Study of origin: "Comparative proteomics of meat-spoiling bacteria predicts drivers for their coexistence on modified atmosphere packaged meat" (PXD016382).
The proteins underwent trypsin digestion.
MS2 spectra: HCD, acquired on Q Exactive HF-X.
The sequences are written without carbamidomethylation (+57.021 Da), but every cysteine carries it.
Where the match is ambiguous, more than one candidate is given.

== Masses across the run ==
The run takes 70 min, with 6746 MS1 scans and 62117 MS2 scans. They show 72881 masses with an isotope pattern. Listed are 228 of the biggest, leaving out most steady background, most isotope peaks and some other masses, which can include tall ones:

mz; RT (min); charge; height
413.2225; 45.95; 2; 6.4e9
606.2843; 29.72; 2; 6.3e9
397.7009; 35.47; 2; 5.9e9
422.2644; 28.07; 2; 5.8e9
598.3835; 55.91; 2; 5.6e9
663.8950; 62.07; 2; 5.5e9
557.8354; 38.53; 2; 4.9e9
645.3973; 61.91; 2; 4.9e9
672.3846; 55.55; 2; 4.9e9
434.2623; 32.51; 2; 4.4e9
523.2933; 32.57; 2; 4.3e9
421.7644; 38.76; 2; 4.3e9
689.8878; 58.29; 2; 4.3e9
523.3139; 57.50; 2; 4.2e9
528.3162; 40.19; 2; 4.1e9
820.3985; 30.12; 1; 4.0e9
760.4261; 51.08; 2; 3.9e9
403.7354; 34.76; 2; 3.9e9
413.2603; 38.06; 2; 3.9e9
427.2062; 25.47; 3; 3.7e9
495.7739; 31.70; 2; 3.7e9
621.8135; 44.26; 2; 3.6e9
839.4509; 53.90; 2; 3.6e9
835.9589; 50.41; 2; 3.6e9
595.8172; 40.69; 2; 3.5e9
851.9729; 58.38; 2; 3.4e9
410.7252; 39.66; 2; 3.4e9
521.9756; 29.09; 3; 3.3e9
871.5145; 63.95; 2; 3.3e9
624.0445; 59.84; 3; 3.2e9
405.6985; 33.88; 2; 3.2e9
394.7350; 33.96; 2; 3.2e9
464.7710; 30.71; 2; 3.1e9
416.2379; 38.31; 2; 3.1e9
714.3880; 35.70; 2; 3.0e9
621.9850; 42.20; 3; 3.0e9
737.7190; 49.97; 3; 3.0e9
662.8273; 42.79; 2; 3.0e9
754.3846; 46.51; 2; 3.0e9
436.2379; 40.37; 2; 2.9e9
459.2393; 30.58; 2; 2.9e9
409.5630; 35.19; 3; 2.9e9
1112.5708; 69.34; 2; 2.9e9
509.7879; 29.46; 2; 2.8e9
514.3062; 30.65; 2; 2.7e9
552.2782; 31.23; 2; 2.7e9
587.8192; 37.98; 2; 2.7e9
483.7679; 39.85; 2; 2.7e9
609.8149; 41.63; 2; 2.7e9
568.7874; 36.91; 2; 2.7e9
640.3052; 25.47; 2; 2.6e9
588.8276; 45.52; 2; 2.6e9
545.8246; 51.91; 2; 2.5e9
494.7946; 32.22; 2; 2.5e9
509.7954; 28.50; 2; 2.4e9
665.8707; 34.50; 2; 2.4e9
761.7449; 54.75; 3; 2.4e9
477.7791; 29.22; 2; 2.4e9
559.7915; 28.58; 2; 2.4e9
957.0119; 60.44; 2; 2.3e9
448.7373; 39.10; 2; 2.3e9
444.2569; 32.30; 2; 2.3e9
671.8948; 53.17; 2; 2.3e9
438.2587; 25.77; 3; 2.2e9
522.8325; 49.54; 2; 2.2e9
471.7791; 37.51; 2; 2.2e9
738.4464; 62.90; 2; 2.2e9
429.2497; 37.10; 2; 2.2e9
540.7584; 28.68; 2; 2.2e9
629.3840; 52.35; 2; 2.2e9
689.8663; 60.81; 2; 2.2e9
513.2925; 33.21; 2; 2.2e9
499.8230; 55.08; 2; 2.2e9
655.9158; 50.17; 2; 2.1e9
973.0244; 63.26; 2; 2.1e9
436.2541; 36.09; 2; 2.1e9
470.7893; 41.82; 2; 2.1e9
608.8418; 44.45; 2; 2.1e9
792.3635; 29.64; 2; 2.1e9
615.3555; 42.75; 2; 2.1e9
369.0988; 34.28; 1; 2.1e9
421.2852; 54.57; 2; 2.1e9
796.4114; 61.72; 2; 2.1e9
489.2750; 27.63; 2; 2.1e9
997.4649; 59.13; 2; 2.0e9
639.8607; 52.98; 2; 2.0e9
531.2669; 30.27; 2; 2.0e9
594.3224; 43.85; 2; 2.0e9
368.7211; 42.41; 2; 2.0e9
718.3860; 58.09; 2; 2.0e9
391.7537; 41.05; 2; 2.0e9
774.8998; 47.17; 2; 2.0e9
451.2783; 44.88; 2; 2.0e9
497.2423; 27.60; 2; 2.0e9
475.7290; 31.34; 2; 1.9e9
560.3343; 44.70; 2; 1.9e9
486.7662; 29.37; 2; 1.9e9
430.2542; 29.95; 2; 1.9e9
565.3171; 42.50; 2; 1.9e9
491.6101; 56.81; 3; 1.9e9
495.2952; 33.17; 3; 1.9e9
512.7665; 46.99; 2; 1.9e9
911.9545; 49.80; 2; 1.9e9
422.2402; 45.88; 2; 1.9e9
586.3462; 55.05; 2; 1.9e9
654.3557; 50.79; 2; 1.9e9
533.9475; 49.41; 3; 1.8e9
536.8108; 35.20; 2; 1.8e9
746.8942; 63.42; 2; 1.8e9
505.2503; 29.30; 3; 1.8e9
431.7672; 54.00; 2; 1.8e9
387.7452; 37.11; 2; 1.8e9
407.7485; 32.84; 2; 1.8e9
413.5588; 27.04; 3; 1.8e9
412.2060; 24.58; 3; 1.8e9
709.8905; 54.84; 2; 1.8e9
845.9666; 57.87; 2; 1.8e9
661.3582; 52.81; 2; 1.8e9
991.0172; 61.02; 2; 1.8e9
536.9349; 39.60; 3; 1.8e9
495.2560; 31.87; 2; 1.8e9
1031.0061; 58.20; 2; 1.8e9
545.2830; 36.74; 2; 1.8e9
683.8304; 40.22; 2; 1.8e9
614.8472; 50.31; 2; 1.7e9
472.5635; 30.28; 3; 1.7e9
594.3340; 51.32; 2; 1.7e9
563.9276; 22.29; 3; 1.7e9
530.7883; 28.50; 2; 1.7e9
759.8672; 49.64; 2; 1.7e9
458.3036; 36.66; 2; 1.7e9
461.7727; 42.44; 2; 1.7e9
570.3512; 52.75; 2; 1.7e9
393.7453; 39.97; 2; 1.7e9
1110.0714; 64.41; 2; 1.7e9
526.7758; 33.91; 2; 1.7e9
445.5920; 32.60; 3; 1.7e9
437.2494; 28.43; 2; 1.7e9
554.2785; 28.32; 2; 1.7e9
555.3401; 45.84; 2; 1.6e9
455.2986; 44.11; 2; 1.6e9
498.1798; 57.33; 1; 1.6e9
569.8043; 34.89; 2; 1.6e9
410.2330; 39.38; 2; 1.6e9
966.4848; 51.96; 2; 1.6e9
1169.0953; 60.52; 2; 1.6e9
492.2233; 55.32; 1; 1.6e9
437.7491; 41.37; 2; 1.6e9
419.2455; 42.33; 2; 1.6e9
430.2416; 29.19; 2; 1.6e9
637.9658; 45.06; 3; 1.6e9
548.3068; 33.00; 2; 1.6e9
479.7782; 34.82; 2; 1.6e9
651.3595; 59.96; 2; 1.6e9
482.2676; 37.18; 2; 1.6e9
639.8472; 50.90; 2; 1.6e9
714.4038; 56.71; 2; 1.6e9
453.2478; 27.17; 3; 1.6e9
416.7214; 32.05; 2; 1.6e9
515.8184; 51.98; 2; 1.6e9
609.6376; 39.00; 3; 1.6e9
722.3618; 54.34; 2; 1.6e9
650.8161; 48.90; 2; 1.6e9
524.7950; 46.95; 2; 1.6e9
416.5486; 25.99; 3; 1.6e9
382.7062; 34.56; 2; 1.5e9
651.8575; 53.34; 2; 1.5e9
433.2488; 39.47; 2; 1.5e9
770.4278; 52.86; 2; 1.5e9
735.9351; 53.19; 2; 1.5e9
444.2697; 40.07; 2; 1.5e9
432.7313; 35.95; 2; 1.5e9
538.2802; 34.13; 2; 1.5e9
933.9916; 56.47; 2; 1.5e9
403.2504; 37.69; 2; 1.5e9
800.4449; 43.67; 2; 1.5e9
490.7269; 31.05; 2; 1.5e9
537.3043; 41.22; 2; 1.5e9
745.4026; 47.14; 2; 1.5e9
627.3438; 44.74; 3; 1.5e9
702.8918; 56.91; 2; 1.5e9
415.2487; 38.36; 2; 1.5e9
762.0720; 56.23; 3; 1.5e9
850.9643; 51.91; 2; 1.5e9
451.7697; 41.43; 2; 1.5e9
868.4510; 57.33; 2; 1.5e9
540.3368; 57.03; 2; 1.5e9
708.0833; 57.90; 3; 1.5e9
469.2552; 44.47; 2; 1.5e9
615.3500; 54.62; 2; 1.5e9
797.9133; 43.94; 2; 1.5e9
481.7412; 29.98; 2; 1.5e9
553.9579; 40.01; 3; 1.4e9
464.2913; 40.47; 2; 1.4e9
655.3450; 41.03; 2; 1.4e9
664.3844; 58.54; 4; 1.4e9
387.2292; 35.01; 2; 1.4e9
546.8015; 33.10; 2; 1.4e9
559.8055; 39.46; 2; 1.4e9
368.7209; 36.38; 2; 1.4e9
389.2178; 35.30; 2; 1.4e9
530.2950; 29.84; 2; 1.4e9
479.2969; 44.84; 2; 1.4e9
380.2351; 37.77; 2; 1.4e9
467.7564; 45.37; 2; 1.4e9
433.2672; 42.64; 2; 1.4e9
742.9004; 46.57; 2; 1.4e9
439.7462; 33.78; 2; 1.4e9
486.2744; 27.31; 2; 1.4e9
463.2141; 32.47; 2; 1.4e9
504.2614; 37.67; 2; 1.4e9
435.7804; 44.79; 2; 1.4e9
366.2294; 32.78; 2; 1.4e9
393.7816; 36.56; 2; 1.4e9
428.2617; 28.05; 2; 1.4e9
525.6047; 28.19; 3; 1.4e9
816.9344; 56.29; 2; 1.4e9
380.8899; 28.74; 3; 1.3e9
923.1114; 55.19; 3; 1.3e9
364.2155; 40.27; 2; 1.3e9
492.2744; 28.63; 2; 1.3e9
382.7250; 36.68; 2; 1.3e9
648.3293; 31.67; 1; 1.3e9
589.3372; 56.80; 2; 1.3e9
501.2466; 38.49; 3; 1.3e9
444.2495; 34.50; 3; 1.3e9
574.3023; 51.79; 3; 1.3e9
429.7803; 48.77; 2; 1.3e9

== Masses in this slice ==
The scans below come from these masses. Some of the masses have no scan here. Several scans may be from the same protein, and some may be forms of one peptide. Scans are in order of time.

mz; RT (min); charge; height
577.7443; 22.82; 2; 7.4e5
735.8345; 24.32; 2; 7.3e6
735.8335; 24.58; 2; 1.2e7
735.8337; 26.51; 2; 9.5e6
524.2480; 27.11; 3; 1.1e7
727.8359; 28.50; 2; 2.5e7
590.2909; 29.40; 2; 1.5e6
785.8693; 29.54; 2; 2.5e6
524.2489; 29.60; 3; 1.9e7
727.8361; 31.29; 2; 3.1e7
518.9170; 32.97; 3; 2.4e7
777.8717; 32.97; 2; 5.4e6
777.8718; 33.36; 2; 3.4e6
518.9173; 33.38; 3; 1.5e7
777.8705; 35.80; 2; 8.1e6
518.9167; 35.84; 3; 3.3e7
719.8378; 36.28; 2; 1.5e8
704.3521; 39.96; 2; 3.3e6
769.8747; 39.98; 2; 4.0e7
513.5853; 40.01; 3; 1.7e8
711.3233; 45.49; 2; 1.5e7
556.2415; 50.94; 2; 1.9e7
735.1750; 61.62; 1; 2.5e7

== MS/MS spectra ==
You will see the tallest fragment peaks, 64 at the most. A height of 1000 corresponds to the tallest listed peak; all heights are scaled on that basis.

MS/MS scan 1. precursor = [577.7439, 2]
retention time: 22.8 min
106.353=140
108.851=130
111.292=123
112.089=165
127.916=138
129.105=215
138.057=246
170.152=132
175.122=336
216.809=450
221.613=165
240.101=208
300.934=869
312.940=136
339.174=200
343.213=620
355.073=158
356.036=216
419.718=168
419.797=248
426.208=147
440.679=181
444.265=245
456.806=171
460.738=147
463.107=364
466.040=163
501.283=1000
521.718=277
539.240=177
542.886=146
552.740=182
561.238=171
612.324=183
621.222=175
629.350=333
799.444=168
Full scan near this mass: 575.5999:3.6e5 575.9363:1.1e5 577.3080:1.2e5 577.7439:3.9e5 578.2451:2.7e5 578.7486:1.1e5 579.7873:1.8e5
Annotated peaks: -
Peptide matches: not identified

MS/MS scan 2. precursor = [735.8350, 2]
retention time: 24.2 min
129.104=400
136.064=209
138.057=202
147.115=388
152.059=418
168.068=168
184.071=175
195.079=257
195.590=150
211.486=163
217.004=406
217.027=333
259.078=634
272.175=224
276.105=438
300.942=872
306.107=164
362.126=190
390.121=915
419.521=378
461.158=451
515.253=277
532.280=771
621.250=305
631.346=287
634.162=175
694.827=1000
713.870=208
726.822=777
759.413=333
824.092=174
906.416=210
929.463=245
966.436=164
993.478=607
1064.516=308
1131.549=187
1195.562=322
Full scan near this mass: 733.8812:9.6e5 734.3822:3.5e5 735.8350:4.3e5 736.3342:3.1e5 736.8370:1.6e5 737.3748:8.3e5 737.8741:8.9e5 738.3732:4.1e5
Annotated peaks: y1 = 147.12; y4 = 532.28; y5 = 631.35; y6 = 759.41; y8 = 993.48; y9 = 1064.52; y10 = 1195.56; b2 = 276.11; y1-H2O = 129.10; y4-NH3 = 515.25; b2-NH3 = 259.08; b3-NH3 = 390.12; b4-NH3 = 461.16; p-H2O^2+ = 726.82
Peptide matches:
#1 QM(ox)MASM(ox)QVQQEK 0.99
Protein: UPF0154 protein CKN69_09320 (CKN69_09320, A0A2R8A0C9)

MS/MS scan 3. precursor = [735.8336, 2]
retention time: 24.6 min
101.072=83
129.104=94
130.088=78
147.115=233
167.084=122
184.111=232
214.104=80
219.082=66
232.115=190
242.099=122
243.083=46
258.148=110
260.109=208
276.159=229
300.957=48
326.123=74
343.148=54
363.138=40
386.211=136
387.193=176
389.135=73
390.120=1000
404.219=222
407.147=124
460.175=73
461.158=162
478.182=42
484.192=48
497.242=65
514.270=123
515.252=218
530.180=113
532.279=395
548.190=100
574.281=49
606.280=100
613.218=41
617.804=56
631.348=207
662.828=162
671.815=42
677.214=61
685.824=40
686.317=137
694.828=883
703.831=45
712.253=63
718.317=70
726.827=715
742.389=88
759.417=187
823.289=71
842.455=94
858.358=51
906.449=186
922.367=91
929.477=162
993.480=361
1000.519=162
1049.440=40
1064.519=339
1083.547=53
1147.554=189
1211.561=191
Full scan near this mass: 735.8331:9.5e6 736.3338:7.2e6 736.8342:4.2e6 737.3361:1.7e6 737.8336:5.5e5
Same precursor as scan 2 and at about the same time. A modification may sit on another residue here, which would move the fragments between the two sites. Shared peaks include that scan's y1, y4, y5, y8 and y9.
Annotated peaks: y1 = 147.12; y2 = 276.16; y3 = 404.22; y4 = 532.28; y5 = 631.35; y7 = 906.45; y8 = 993.48; y8^2+ = 497.24; y9 = 1064.52; y10 = 1211.56; y10^2+ = 606.28; b2 = 260.11; b3 = 407.15; b4 = 478.18; b6 = 712.25; y1-H2O = 129.10; y1-NH3 = 130.09; y2-H2O = 258.15; y3-H2O = 386.21; y3-NH3 = 387.19; y4-H2O = 514.27; y4-NH3 = 515.25; y6-NH3 = 742.39; y8-CH4SO = 929.48; y9-CH4SO = 1000.52; y10-CH4SO = 1147.55; y10-CH4SO^2+ = 574.28; b2-H2O = 242.10; b2-NH3 = 243.08; b3-CH4SO = 343.15; b3-H2O = 389.14; b3-NH3 = 390.12; b4-H2O = 460.18; b4-NH3 = 461.16; b5-NH3 = 548.19; b7-NH3 = 823.29; b9-H2O = 1049.44; a1 = 101.07; a2 = 232.12; p-CH4SO^2+ = 703.83; p-H2O^2+ = 726.83; internal M(ox)A = 219.08; internal SM(ox)Q = 363.14
Peptide matches:
#1 QMM(ox)ASM(ox)QVQQEK 0.99
Protein: UPF0154 protein CKN69_09320 (CKN69_09320, A0A2R8A0C9)

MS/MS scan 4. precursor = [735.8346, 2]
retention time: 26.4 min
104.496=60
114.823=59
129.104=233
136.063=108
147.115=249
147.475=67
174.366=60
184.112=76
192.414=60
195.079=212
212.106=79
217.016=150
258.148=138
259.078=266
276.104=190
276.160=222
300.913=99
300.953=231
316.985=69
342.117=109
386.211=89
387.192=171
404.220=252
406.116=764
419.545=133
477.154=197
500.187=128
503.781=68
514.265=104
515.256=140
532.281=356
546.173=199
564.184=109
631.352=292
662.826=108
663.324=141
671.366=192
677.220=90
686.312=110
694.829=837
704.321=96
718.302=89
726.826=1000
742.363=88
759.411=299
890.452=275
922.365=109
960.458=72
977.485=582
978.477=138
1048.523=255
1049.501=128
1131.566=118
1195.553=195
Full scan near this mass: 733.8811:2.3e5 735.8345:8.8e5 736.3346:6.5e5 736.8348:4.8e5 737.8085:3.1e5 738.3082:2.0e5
Same precursor as scan 2, but 2 min later. A modification may sit on another residue here, which would move the fragments between the two sites. The peaks in common include scan 2's b2, y1, y4, y5, y6 and y10.
Annotated peaks: y1 = 147.12; y2 = 276.16; y3 = 404.22; y4 = 532.28; y5 = 631.35; y6 = 759.41; y7 = 890.45; y8 = 977.49; y9 = 1048.52; y10 = 1195.55; b2 = 276.10; y1-H2O = 129.10; y2-H2O = 258.15; y3-H2O = 386.21; y3-NH3 = 387.19; y4-H2O = 514.27; y4-NH3 = 515.26; y8-NH3 = 960.46; y10-CH4SO = 1131.57; b2-CH4SO = 212.11; b2-NH3 = 259.08; b3-NH3 = 406.12; b4-NH3 = 477.15; b5-NH3 = 564.18; b8-NH3 = 922.37; p-H2O^2+ = 726.83
Peptide matches:
#1 QM(ox)M(ox)ASMQVQQEK 0.99
Protein: UPF0154 protein CKN69_09320 (CKN69_09320, A0A2R8A0C9)

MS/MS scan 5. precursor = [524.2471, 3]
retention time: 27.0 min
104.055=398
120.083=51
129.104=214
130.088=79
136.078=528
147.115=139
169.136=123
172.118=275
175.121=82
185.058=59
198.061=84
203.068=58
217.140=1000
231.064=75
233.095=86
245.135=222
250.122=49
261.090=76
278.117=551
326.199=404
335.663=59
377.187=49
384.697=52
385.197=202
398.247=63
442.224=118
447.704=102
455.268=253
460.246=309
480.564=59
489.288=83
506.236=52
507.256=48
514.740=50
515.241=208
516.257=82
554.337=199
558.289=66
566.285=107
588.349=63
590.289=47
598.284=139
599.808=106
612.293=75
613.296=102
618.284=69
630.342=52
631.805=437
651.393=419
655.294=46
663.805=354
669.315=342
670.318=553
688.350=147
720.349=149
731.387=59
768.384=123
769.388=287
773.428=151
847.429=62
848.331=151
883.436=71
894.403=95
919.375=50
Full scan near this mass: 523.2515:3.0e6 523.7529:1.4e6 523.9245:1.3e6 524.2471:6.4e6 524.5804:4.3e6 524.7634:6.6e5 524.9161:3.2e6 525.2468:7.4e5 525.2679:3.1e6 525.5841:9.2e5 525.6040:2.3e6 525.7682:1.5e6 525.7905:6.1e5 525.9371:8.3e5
Annotated peaks: y1 = 147.12; y4 = 460.25; y5 = 588.35; y7 = 773.43; y10^2+ = 598.28; y11^2+ = 663.81; y12^2+ = 720.35; y12^3+ = 480.56; b2 = 245.14; y1-H2O = 129.10; y1-NH3 = 130.09; y9-NH3^2+ = 516.26; y10-CH4SO^2+ = 566.29; y11-CH4SO^2+ = 631.81; y11-NH3^2+ = 655.29; y12-CH4SO^2+ = 688.35; a2 = 217.14; immonium M = 104.06
Peptide matches:
#1 MLMM(ox)QM(ox)GQKPSEK 0.80
#2 MLM(ox)MQM(ox)GQKPSEK 0.10
#3 MLM(ox)M(ox)QMGQKPSEK 0.05
The peaks do not settle the modification site.
Protein: UPF0154 protein CKN69_09320 (CKN69_09320, A0A2R8A0C9)

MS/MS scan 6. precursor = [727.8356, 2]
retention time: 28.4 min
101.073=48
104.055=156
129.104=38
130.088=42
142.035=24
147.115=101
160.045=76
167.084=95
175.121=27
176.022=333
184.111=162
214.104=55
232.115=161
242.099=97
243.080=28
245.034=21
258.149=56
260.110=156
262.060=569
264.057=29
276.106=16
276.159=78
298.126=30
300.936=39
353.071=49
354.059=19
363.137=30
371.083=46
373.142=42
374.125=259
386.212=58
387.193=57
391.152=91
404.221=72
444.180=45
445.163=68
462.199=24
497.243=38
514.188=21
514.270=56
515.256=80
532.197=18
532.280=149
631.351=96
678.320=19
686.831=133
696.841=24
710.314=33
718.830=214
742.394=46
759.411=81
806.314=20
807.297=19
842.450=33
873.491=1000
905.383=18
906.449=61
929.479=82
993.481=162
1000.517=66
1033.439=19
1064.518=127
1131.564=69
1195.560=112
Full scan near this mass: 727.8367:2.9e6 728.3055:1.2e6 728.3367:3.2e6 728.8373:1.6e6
Relative to scan 3, this peptide measures about 16.00 Da lighter. Recurring here: that scan's y2, y3, y4, y5, y7, y8, y8^2+ and y9. Moved by the same mass: scan 3's b3 to 391.15, y10 to 1195.56.
Annotated peaks: y1 = 147.12; y2 = 276.16; y3 = 404.22; y4 = 532.28; y5 = 631.35; y6 = 759.41; y7 = 906.45; y8 = 993.48; y8^2+ = 497.24; y9 = 1064.52; y10 = 1195.56; b2 = 260.11; b3 = 391.15; y1-H2O = 129.10; y1-NH3 = 130.09; y2-H2O = 258.15; y3-H2O = 386.21; y3-NH3 = 387.19; y4-H2O = 514.27; y4-NH3 = 515.26; y7-CH4SO = 842.45; y8-CH4SO = 929.48; y9-CH4SO = 1000.52; y10-CH4SO = 1131.56; b2-H2O = 242.10; b2-NH3 = 243.08; b3-H2O = 373.14; b3-NH3 = 374.13; b4-H2O = 444.18; b4-NH3 = 445.16; b5-NH3 = 532.20; b7-H2O = 806.31; b7-NH3 = 807.30; b8-H2O = 905.38; b9-H2O = 1033.44; a1 = 101.07; a2 = 232.12; p-H2O^2+ = 718.83; internal M(ox)Q = 276.11; internal SM(ox)Q = 363.14; immonium M = 104.06
Peptide matches:
#1 QMMASM(ox)QVQQEK 0.99
Protein: UPF0154 protein CKN69_09320 (CKN69_09320, A0A2R8A0C9)

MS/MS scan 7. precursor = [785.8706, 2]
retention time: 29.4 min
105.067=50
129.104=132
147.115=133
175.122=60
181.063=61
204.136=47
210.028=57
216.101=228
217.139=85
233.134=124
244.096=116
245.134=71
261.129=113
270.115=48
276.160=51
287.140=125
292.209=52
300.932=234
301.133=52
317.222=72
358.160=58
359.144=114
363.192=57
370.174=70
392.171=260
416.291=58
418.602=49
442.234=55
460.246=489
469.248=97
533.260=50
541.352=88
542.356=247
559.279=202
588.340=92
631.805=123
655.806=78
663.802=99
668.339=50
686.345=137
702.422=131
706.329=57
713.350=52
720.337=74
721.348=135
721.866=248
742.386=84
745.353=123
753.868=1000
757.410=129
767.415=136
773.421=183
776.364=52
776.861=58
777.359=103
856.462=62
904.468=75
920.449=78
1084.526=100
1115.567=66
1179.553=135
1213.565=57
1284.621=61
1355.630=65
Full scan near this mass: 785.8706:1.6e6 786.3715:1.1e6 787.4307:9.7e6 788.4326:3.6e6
Annotated peaks: y1 = 147.12; y2 = 276.16; y3 = 363.19; y4 = 460.25; y5 = 588.34; y7 = 773.42; y8 = 904.47; y10 = 1179.55; y11^2+ = 663.80; y12^2+ = 720.34; b2 = 245.13; b3 = 392.17; y1-H2O = 129.10; y4-H2O = 442.23; y10-CH4SO = 1115.57; y11-CH4SO^2+ = 631.81; a2 = 217.14; p-CH4SO^2+ = 753.87; p-H2O^2+ = 776.86; p-NH3^2+ = 777.36
Peptide matches:
#1 MLM(ox)M(ox)QMGQKPSEK 0.45
#2 MLM(ox)MQM(ox)GQKPSEK 0.40
#3 M(ox)LMM(ox)QMGQKPSEK 0.05
The peaks do not settle the modification site.
Protein: UPF0154 protein CKN69_09320 (CKN69_09320, A0A2R8A0C9)

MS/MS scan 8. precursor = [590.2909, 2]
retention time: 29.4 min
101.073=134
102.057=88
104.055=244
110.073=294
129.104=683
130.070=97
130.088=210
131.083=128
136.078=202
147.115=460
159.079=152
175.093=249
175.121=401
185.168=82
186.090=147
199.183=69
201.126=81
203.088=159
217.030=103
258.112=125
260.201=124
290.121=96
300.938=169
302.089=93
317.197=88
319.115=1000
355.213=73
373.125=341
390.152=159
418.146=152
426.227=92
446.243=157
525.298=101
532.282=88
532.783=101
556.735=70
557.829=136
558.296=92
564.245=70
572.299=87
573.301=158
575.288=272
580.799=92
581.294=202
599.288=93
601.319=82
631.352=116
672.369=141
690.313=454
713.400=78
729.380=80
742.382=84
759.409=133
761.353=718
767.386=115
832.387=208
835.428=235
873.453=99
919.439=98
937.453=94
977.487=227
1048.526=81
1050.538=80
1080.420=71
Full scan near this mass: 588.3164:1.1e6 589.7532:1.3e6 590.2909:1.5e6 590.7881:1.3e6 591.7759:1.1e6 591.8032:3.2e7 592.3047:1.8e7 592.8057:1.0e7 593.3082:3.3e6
Compared with scan 6, the neutral mass is about 275.09 Da lighter. Recurring here: that scan's y1, y4, y5 and y6.
Annotated peaks: y1 = 147.12; y4 = 532.28; y5 = 631.35; y6 = 759.41; y8 = 977.49; y9 = 1048.53; b2 = 203.09; b3 = 290.12; y1-H2O = 129.10; y1-NH3 = 130.09; y6-NH3 = 742.38; a2 = 175.09; immonium Q = 101.07; immonium E = 102.06; immonium M = 104.06
Peptide matches:
#1 MASMQVQQEK 0.99
Protein: UPF0154 protein CKN69_09320 (CKN69_09320, A0A2R8A0C9)

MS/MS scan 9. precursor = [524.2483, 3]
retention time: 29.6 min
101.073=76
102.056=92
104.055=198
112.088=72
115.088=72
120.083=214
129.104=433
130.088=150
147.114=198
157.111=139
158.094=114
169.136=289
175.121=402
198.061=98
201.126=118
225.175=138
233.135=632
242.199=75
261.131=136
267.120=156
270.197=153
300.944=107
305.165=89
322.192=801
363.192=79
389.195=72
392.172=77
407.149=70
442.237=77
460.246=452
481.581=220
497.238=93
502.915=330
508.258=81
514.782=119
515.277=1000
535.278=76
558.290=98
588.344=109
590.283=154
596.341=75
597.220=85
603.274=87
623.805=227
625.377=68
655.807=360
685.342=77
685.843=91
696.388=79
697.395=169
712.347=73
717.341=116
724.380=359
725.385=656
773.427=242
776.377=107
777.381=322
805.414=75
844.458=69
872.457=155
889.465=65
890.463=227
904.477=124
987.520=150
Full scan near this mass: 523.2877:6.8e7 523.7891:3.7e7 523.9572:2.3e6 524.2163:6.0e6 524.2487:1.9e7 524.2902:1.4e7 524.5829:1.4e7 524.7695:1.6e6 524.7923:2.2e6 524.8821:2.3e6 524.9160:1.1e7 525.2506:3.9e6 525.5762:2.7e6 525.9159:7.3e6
Annotated peaks: y1 = 147.11; y3 = 363.19; y4 = 460.25; y5 = 588.34; y7 = 773.43; y8 = 904.48; y10^2+ = 590.28; y11^2+ = 655.81; y12^2+ = 712.35; b2 = 261.13; b3 = 392.17; y1-H2O = 129.10; y1-NH3 = 130.09; y4-H2O = 442.24; y9-NH3^2+ = 508.26; y10-CH4SO^2+ = 558.29; y11-CH4SO^2+ = 623.81; b5-CH4SO = 603.27; a2 = 233.14; p-CH4SO^3+ = 502.92; internal MM(ox)Q = 407.15; immonium Q = 101.07; immonium E = 102.06; immonium M = 104.06
Peptide matches:
#1 M(ox)LMM(ox)QMGQKPSEK 0.80
#2 M(ox)LMMQM(ox)GQKPSEK 0.15
The peaks do not settle the modification site.
Protein: UPF0154 protein CKN69_09320 (CKN69_09320, A0A2R8A0C9)

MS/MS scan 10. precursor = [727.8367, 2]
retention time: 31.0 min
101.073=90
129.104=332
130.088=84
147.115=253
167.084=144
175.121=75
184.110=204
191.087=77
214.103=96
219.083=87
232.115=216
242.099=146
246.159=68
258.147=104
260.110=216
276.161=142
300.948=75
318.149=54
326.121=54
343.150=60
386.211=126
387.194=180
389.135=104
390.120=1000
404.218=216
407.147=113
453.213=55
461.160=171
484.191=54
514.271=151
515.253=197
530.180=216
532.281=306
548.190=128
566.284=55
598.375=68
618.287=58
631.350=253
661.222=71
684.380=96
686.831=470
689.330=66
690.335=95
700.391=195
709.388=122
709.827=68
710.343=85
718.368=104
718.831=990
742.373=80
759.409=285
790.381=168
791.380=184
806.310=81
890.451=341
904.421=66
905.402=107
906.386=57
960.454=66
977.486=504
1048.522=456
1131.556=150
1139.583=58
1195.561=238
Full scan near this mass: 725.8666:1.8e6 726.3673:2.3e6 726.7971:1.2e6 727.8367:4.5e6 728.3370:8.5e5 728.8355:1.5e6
Same precursor as scan 6, but 3 min later. A modification may sit on another residue here, which would move the fragments between the two sites. Recurring here: that scan's b2, y1, y2, y3, y4, y5, y6 and y10.
Annotated peaks: y1 = 147.12; y2 = 276.16; y3 = 404.22; y4 = 532.28; y5 = 631.35; y6 = 759.41; y7 = 890.45; y8 = 977.49; y9 = 1048.52; y10 = 1195.56; b2 = 260.11; b3 = 407.15; y1-H2O = 129.10; y1-NH3 = 130.09; y2-H2O = 258.15; y3-H2O = 386.21; y3-NH3 = 387.19; y4-H2O = 514.27; y4-NH3 = 515.25; y8-NH3 = 960.45; y10-CH4SO = 1131.56; b2-H2O = 242.10; b3-CH4SO = 343.15; b3-H2O = 389.14; b3-NH3 = 390.12; b4-NH3 = 461.16; b5-NH3 = 548.19; b7-H2O = 806.31; a1 = 101.07; a2 = 232.12; p-H2O^2+ = 718.83; internal M(ox)A-CO = 191.09; internal M(ox)A = 219.08
Peptide matches:
#1 QMM(ox)ASMQVQQEK 0.99
Protein: UPF0154 protein CKN69_09320 (CKN69_09320, A0A2R8A0C9)

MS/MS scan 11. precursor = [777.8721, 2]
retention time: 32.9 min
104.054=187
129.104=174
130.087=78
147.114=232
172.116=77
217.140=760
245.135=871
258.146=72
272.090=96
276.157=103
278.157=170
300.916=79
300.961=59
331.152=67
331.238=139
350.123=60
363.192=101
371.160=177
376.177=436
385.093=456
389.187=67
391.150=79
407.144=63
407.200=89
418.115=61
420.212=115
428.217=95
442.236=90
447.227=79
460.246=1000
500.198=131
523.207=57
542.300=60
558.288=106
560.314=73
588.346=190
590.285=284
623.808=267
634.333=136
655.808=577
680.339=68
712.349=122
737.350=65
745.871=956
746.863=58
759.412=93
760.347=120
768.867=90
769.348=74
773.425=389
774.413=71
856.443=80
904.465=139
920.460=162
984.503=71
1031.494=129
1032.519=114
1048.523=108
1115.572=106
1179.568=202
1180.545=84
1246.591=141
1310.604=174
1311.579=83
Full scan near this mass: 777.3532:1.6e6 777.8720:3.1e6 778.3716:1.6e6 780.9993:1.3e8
Annotated peaks: y1 = 147.11; y2 = 276.16; y3 = 363.19; y4 = 460.25; y5 = 588.35; y7 = 773.43; y8 = 920.46; y9 = 1048.52; y10 = 1179.57; y10^2+ = 590.29; y11 = 1310.60; y11^2+ = 655.81; y12^2+ = 712.35; b2 = 245.14; b3 = 376.18; y1-H2O = 129.10; y1-NH3 = 130.09; y2-H2O = 258.15; y4-H2O = 442.24; y9-NH3 = 1031.49; y10-CH4SO = 1115.57; y10-CH4SO^2+ = 558.29; y11-CH4SO^2+ = 623.81; a2 = 217.14; p-CH4SO^2+ = 745.87; p-H2O^2+ = 768.87; internal MMQ = 391.15; internal MQM(ox) = 407.14; immonium M = 104.05
Peptide matches:
#1 MLMMQM(ox)GQKPSEK 0.98
Protein: UPF0154 protein CKN69_09320 (CKN69_09320, A0A2R8A0C9)

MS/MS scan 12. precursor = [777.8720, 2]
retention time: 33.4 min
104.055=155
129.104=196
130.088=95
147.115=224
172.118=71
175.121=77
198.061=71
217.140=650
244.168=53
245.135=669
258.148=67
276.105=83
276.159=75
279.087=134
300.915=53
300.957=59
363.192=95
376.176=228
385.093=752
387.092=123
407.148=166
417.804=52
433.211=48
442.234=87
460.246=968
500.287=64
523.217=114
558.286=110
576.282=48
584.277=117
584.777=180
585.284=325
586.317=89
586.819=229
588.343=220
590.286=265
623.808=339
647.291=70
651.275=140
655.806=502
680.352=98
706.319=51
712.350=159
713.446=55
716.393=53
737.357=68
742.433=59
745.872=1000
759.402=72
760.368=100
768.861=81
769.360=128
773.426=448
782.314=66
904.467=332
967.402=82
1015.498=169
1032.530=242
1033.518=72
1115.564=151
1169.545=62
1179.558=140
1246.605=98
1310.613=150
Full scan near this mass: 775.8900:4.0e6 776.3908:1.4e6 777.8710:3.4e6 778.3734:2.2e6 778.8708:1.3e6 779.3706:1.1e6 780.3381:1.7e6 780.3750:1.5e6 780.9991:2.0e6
Same precursor as scan 11 and at about the same time. A modification may sit on another residue here, which would move the fragments between the two sites. The peaks in common include that scan's y4, y5, y7, y10, y10^2+, y11, y11^2+ and y12^2+.
Annotated peaks: y1 = 147.12; y2 = 276.16; y3 = 363.19; y4 = 460.25; y5 = 588.34; y7 = 773.43; y8 = 904.47; y9 = 1032.53; y10 = 1179.56; y10^2+ = 590.29; y11 = 1310.61; y11^2+ = 655.81; y12^2+ = 712.35; b2 = 245.14; b3 = 376.18; b4 = 523.22; b5 = 651.28; b6 = 782.31; b8 = 967.40; y1-H2O = 129.10; y1-NH3 = 130.09; y2-H2O = 258.15; y4-H2O = 442.23; y9-NH3 = 1015.50; y10-CH4SO = 1115.56; y10-CH4SO^2+ = 558.29; y11-CH4SO = 1246.61; y11-CH4SO^2+ = 623.81; y11-NH3^2+ = 647.29; y12-CH4SO^2+ = 680.35; a2 = 217.14; p-CH4SO^2+ = 745.87; p-H2O^2+ = 768.86; p-NH3^2+ = 769.36; internal M(ox)Q = 276.11; internal MM(ox) = 279.09; internal MM(ox)Q = 407.15; immonium M = 104.06
Peptide matches:
#1 MLMM(ox)QMGQKPSEK 0.99
Protein: UPF0154 protein CKN69_09320 (CKN69_09320, A0A2R8A0C9)

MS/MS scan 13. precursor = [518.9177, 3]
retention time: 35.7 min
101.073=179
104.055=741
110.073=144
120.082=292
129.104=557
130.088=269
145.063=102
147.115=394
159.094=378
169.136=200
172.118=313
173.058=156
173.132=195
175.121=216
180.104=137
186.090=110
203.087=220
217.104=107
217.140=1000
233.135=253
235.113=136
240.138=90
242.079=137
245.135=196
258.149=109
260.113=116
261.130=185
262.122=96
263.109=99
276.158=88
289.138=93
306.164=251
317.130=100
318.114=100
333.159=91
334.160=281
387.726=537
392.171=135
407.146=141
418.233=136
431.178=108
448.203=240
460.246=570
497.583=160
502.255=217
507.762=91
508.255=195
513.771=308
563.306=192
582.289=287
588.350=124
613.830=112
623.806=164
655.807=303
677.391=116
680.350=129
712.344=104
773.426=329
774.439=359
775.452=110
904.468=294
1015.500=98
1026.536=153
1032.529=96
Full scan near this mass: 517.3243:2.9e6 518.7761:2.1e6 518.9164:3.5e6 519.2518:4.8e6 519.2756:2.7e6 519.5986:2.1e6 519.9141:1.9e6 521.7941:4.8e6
The same neutral mass as scan 11, in a different charge state, but 3 min later. A modification may sit on another residue here, which would move the fragments between the two sites. Shared peaks include that scan's b2, y1, y2, y4, y7, y11^2+ and y12^2+.
Annotated peaks: y1 = 147.12; y2 = 276.16; y4 = 460.25; y7 = 773.43; y8 = 904.47; y9 = 1032.53; y10^2+ = 582.29; y11^2+ = 655.81; y12^2+ = 712.34; b2 = 245.14; b3 = 392.17; y1-H2O = 129.10; y1-NH3 = 130.09; y2-H2O = 258.15; y9-NH3 = 1015.50; y9-H2O^2+ = 507.76; y9-NH3^2+ = 508.26; y11-CH4SO^2+ = 623.81; y12-CH4SO^2+ = 680.35; a2 = 217.14; p-CH4SO^3+ = 497.58; internal QMG = 317.13; internal M(ox)MQ = 407.15; immonium Q = 101.07; immonium M = 104.06
Peptide matches:
#1 MLM(ox)MQMGQKPSEK 0.95
Protein: UPF0154 protein CKN69_09320 (CKN69_09320, A0A2R8A0C9)

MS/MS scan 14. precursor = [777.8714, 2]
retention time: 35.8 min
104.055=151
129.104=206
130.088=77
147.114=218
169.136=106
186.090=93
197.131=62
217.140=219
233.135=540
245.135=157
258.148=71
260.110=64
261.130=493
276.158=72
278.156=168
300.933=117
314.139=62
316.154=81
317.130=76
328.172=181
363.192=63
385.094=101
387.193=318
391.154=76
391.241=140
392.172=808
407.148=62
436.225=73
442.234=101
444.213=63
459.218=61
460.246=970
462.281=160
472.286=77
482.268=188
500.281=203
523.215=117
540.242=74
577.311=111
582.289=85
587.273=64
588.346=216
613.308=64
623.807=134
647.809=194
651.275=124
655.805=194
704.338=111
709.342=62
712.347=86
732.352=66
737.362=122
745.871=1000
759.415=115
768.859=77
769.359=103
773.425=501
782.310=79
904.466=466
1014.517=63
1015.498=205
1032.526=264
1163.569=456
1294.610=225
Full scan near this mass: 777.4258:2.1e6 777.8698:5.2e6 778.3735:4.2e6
The same precursor as scan 12, but 2 min later. A modification may sit on another residue here, which would move the fragments between the two sites. The peaks in common include that scan's y1, y2, y3, y4, y5, y7, y8 and y9.
Annotated peaks: y1 = 147.11; y2 = 276.16; y3 = 363.19; y4 = 460.25; y5 = 588.35; y7 = 773.43; y8 = 904.47; y9 = 1032.53; y10 = 1163.57; y10^2+ = 582.29; y11 = 1294.61; y11^2+ = 647.81; b2 = 261.13; b3 = 392.17; b4 = 523.22; b5 = 651.28; b6 = 782.31; y1-H2O = 129.10; y1-NH3 = 130.09; y2-H2O = 258.15; y4-H2O = 442.23; y9-H2O = 1014.52; y9-NH3 = 1015.50; b2-CH4SO = 197.13; b3-CH4SO = 328.17; b4-CH4SO = 459.22; b5-CH4SO = 587.27; a2 = 233.14; p-CH4SO^2+ = 745.87; p-H2O^2+ = 768.86; p-NH3^2+ = 769.36; internal GQ = 186.09; internal LM-CO = 217.14; internal LM = 245.14; internal MQ = 260.11; internal PSE = 314.14; internal QMG = 317.13; internal MMQ = 391.15; immonium M = 104.06
Peptide matches:
#1 M(ox)LMMQMGQKPSEK 0.85
#2 MLM(ox)MQMGQKPSEK 0.10
The peaks do not settle the modification site.
Protein: UPF0154 protein CKN69_09320 (CKN69_09320, A0A2R8A0C9)

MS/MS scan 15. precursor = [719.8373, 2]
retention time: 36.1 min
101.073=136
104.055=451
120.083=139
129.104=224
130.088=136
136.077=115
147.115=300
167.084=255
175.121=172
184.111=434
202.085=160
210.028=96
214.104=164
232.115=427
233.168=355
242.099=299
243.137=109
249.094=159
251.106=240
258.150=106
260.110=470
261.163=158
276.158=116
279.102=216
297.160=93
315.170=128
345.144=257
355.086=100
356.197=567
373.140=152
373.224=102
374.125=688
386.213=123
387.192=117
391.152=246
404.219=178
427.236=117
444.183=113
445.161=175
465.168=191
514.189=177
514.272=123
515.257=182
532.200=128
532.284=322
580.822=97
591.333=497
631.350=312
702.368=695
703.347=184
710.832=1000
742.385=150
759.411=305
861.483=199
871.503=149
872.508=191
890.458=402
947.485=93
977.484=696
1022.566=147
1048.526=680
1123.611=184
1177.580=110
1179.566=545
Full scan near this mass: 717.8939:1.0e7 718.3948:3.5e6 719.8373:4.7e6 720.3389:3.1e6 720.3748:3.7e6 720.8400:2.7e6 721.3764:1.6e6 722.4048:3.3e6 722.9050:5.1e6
Relative to scan 6, this peptide measures about 16.00 Da lighter. Recurring here: that scan's b2, b3, y1, y2, y3, y4, y5 and y6. Shifted by that mass: scan 6's y7 to 890.46, y8 to 977.48, y9 to 1048.53, y10 to 1179.57.
Annotated peaks: y1 = 147.12; y2 = 276.16; y3 = 404.22; y4 = 532.28; y5 = 631.35; y6 = 759.41; y7 = 890.46; y8 = 977.48; y9 = 1048.53; y10 = 1179.57; b2 = 260.11; b3 = 391.15; y1-H2O = 129.10; y1-NH3 = 130.09; y2-H2O = 258.15; y3-H2O = 386.21; y3-NH3 = 387.19; y4-H2O = 514.27; y4-NH3 = 515.26; y6-NH3 = 742.39; b2-H2O = 242.10; b3-H2O = 373.14; b3-NH3 = 374.13; b4-H2O = 444.18; b4-NH3 = 445.16; b5-NH3 = 532.20; a1 = 101.07; a2 = 232.12; p-H2O^2+ = 710.83; internal QVQ = 356.20; immonium M = 104.06
Peptide matches:
#1 QMMASMQVQQEK 0.99
Protein: UPF0154 protein CKN69_09320 (CKN69_09320, A0A2R8A0C9)

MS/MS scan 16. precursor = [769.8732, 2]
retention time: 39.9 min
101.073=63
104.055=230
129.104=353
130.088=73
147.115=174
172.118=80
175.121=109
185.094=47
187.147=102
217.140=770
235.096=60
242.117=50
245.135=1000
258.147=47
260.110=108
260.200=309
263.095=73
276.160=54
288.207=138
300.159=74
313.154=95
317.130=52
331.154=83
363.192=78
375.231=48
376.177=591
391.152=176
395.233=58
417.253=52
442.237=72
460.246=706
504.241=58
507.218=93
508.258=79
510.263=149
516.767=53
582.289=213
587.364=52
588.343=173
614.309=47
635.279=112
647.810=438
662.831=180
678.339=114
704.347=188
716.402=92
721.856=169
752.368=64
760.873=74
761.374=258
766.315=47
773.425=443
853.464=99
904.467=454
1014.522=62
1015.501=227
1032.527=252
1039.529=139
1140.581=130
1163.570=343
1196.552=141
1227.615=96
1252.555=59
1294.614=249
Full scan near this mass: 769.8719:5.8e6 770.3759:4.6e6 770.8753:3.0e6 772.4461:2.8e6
Compared with scan 14, the neutral mass is about 16.00 Da lighter. Recurring here: that scan's y5, y7, y8, y9, y10, y10^2+, y11 and y11^2+. Shifted by that mass: that scan's b2 to 245.14, b3 to 376.18, b4 to 507.22, b5 to 635.28, b6 to 766.32.
Annotated peaks: y1 = 147.12; y2 = 276.16; y3 = 363.19; y4 = 460.25; y5 = 588.34; y6 = 716.40; y7 = 773.43; y8 = 904.47; y9 = 1032.53; y9^2+ = 516.77; y10 = 1163.57; y10^2+ = 582.29; y11 = 1294.61; y11^2+ = 647.81; y12^2+ = 704.35; b2 = 245.14; b3 = 376.18; b4 = 507.22; b5 = 635.28; b6 = 766.32; y1-H2O = 129.10; y1-NH3 = 130.09; y2-H2O = 258.15; y4-H2O = 442.24; y9-H2O = 1014.52; y9-NH3 = 1015.50; y9-NH3^2+ = 508.26; a2 = 217.14; p-H2O^2+ = 760.87; internal PS = 185.09; internal MQ = 260.11; internal QMG = 317.13; internal MMQ = 391.15; immonium Q = 101.07; immonium M = 104.06
Peptide matches:
#1 MLMMQMGQKPSEK 0.99
Protein: UPF0154 protein CKN69_09320 (CKN69_09320, A0A2R8A0C9)

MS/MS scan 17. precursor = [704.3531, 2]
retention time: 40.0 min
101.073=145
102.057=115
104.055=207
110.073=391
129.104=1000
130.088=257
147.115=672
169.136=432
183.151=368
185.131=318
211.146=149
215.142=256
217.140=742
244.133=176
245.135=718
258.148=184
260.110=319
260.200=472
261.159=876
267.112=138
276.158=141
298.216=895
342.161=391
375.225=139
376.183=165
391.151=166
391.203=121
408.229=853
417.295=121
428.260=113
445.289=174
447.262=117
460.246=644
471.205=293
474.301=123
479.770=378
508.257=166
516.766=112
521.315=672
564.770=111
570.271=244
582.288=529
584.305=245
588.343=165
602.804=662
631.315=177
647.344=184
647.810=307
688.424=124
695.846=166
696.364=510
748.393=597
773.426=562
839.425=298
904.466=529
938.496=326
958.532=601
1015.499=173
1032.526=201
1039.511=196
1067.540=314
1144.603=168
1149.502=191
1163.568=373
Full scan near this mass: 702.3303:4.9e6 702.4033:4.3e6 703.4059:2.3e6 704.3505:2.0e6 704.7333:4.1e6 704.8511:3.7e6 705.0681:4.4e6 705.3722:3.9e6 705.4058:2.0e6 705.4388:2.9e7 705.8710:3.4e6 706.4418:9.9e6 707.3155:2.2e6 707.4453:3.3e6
Relative to scan 16, the neutral mass is about 131.04 Da lighter. The two peak together, so the shorter may have broken off the longer in the ion source. The peaks in common include scan 16's y5, y7, y8, y9, y9^2+, y10, y10^2+ and y11^2+. Moved by the same mass: that scan's b3 to 245.14 (b2 here).
Annotated peaks: y1 = 147.12; y2 = 276.16; y4 = 460.25; y5 = 588.34; y7 = 773.43; y8 = 904.47; y9 = 1032.53; y9^2+ = 516.77; y10 = 1163.57; y10^2+ = 582.29; y11^2+ = 647.81; b2 = 245.14; y1-H2O = 129.10; y1-NH3 = 130.09; y2-H2O = 258.15; y9-NH3 = 1015.50; y9-NH3^2+ = 508.26; a2 = 217.14; internal MMQ = 391.15; immonium Q = 101.07; immonium E = 102.06; immonium M = 104.06
Peptide matches:
#1 LMMQMGQKPSEK 0.99
Protein: UPF0154 protein CKN69_09320 (CKN69_09320, A0A2R8A0C9)

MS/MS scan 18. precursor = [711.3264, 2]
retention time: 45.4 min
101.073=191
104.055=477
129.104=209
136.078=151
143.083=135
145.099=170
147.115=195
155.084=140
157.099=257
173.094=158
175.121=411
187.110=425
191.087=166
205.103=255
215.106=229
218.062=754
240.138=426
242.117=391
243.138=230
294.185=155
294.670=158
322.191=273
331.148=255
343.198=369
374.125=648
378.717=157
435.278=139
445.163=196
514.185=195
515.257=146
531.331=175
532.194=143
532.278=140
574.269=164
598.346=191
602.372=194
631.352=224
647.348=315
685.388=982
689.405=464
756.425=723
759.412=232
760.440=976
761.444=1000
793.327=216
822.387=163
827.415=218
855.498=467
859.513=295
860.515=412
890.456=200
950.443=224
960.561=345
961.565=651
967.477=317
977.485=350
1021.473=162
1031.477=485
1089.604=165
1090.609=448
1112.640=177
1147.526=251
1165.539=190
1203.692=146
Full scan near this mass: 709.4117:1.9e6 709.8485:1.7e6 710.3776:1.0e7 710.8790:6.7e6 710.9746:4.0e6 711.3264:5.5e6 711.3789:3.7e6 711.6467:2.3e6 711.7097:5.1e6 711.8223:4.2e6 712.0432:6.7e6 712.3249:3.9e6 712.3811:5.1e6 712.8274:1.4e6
Annotated peaks: y1 = 175.12; y2 = 322.19; y3 = 435.28; y4 = 598.35; y6 = 827.42; y8 = 1031.48; b2 = 173.09; y8-CH4SO = 967.48; b2-H2O = 155.08; b3-H2O = 242.12; a2 = 145.10; immonium M = 104.06; immonium Y = 136.08
Peptide matches:
#1 ATSMGM(ox)NDYIFR 0.90
Protein: Transcription termination/antitermination protein NusG (nusG, A0A2R7ZTQ0)

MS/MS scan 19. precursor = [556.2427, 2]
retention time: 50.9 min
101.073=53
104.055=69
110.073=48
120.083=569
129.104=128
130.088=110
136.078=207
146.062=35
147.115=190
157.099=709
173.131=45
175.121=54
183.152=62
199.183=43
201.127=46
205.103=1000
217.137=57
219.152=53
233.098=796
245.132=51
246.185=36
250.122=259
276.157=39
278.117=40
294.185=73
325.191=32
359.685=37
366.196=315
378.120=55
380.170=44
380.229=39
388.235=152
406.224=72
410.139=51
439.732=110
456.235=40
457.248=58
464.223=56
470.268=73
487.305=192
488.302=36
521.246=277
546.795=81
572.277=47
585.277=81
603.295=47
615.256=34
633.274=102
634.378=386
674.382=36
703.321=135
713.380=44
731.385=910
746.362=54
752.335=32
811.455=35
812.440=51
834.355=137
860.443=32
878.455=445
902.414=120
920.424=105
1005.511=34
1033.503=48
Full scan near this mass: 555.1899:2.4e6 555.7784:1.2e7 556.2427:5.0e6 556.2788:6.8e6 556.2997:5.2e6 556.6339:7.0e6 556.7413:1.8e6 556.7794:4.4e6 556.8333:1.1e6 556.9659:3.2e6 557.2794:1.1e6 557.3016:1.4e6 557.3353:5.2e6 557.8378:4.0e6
Annotated peaks: y1 = 147.12; y2 = 294.19; y3 = 457.25; y4 = 572.28; y5 = 703.32; y6 = 834.36; b2 = 278.12; y1-H2O = 129.10; y1-NH3 = 130.09; a2 = 250.12; internal MMD = 378.12; immonium M = 104.06; immonium F = 120.08; immonium Y = 136.08
Peptide matches:
#1 NYMMDYFK 0.99
Protein: UPF0154 protein CKN69_09320 (CKN69_09320, A0A2R8A0C9)
Likely co-fragmented peptide: TMFPLGGMEK [z=2] - b2 = 233.10; y2 = 276.16; b3 = 380.17; y4 = 464.22; y5 = 521.25; y7 = 731.39; y8 = 878.46

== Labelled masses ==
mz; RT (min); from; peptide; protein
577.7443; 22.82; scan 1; unassigned; -
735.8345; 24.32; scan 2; QM(ox)MASM(ox)QVQQEK; UPF0154 protein CKN69_09320 (A0A2R8A0C9)
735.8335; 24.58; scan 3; QMM(ox)ASM(ox)QVQQEK; UPF0154 protein CKN69_09320 (A0A2R8A0C9)
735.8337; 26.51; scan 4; QM(ox)M(ox)ASMQVQQEK; UPF0154 protein CKN69_09320 (A0A2R8A0C9)
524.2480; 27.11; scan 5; MLMM(ox)QM(ox)GQKPSEK (site uncertain); UPF0154 protein CKN69_09320 (A0A2R8A0C9)
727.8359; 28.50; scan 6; QMMASM(ox)QVQQEK; UPF0154 protein CKN69_09320 (A0A2R8A0C9)
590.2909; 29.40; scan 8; MASMQVQQEK; UPF0154 protein CKN69_09320 (A0A2R8A0C9)
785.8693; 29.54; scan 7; MLM(ox)M(ox)QMGQKPSEK (site uncertain); UPF0154 protein CKN69_09320 (A0A2R8A0C9)
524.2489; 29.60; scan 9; M(ox)LMM(ox)QMGQKPSEK (site uncertain); UPF0154 protein CKN69_09320 (A0A2R8A0C9)
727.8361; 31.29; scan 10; QMM(ox)ASMQVQQEK; UPF0154 protein CKN69_09320 (A0A2R8A0C9)
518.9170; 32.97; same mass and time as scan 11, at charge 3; MLMMQM(ox)GQKPSEK; UPF0154 protein CKN69_09320 (A0A2R8A0C9)
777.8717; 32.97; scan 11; MLMMQM(ox)GQKPSEK; UPF0154 protein CKN69_09320 (A0A2R8A0C9)
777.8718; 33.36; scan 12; MLMM(ox)QMGQKPSEK; UPF0154 protein CKN69_09320 (A0A2R8A0C9)
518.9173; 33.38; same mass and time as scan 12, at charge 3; MLMM(ox)QMGQKPSEK; UPF0154 protein CKN69_09320 (A0A2R8A0C9)
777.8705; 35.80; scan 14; M(ox)LMMQMGQKPSEK (site uncertain); UPF0154 protein CKN69_09320 (A0A2R8A0C9)
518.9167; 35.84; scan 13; MLM(ox)MQMGQKPSEK; UPF0154 protein CKN69_09320 (A0A2R8A0C9)
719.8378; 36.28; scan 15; QMMASMQVQQEK; UPF0154 protein CKN69_09320 (A0A2R8A0C9)
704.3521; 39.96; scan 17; LMMQMGQKPSEK; UPF0154 protein CKN69_09320 (A0A2R8A0C9)
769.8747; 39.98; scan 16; MLMMQMGQKPSEK; UPF0154 protein CKN69_09320 (A0A2R8A0C9)
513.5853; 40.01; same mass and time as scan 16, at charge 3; MLMMQMGQKPSEK; UPF0154 protein CKN69_09320 (A0A2R8A0C9)
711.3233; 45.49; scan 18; ATSMGM(ox)NDYIFR; nusG
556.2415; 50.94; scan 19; NYMMDYFK; UPF0154 protein CKN69_09320 (A0A2R8A0C9)
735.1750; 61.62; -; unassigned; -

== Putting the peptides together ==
- Scans 2, 3, 4, 5, 6, 7, 8, 9, 10, 11, 12, 13, 14, 15, 16, 17 and 19: 5 peptides of UPF0154 protein CKN69_09320 (CKN69_09320, A0A2R8A0C9). These scans cover residues 27-34, 46-58 and 62-73 of its 78 residues.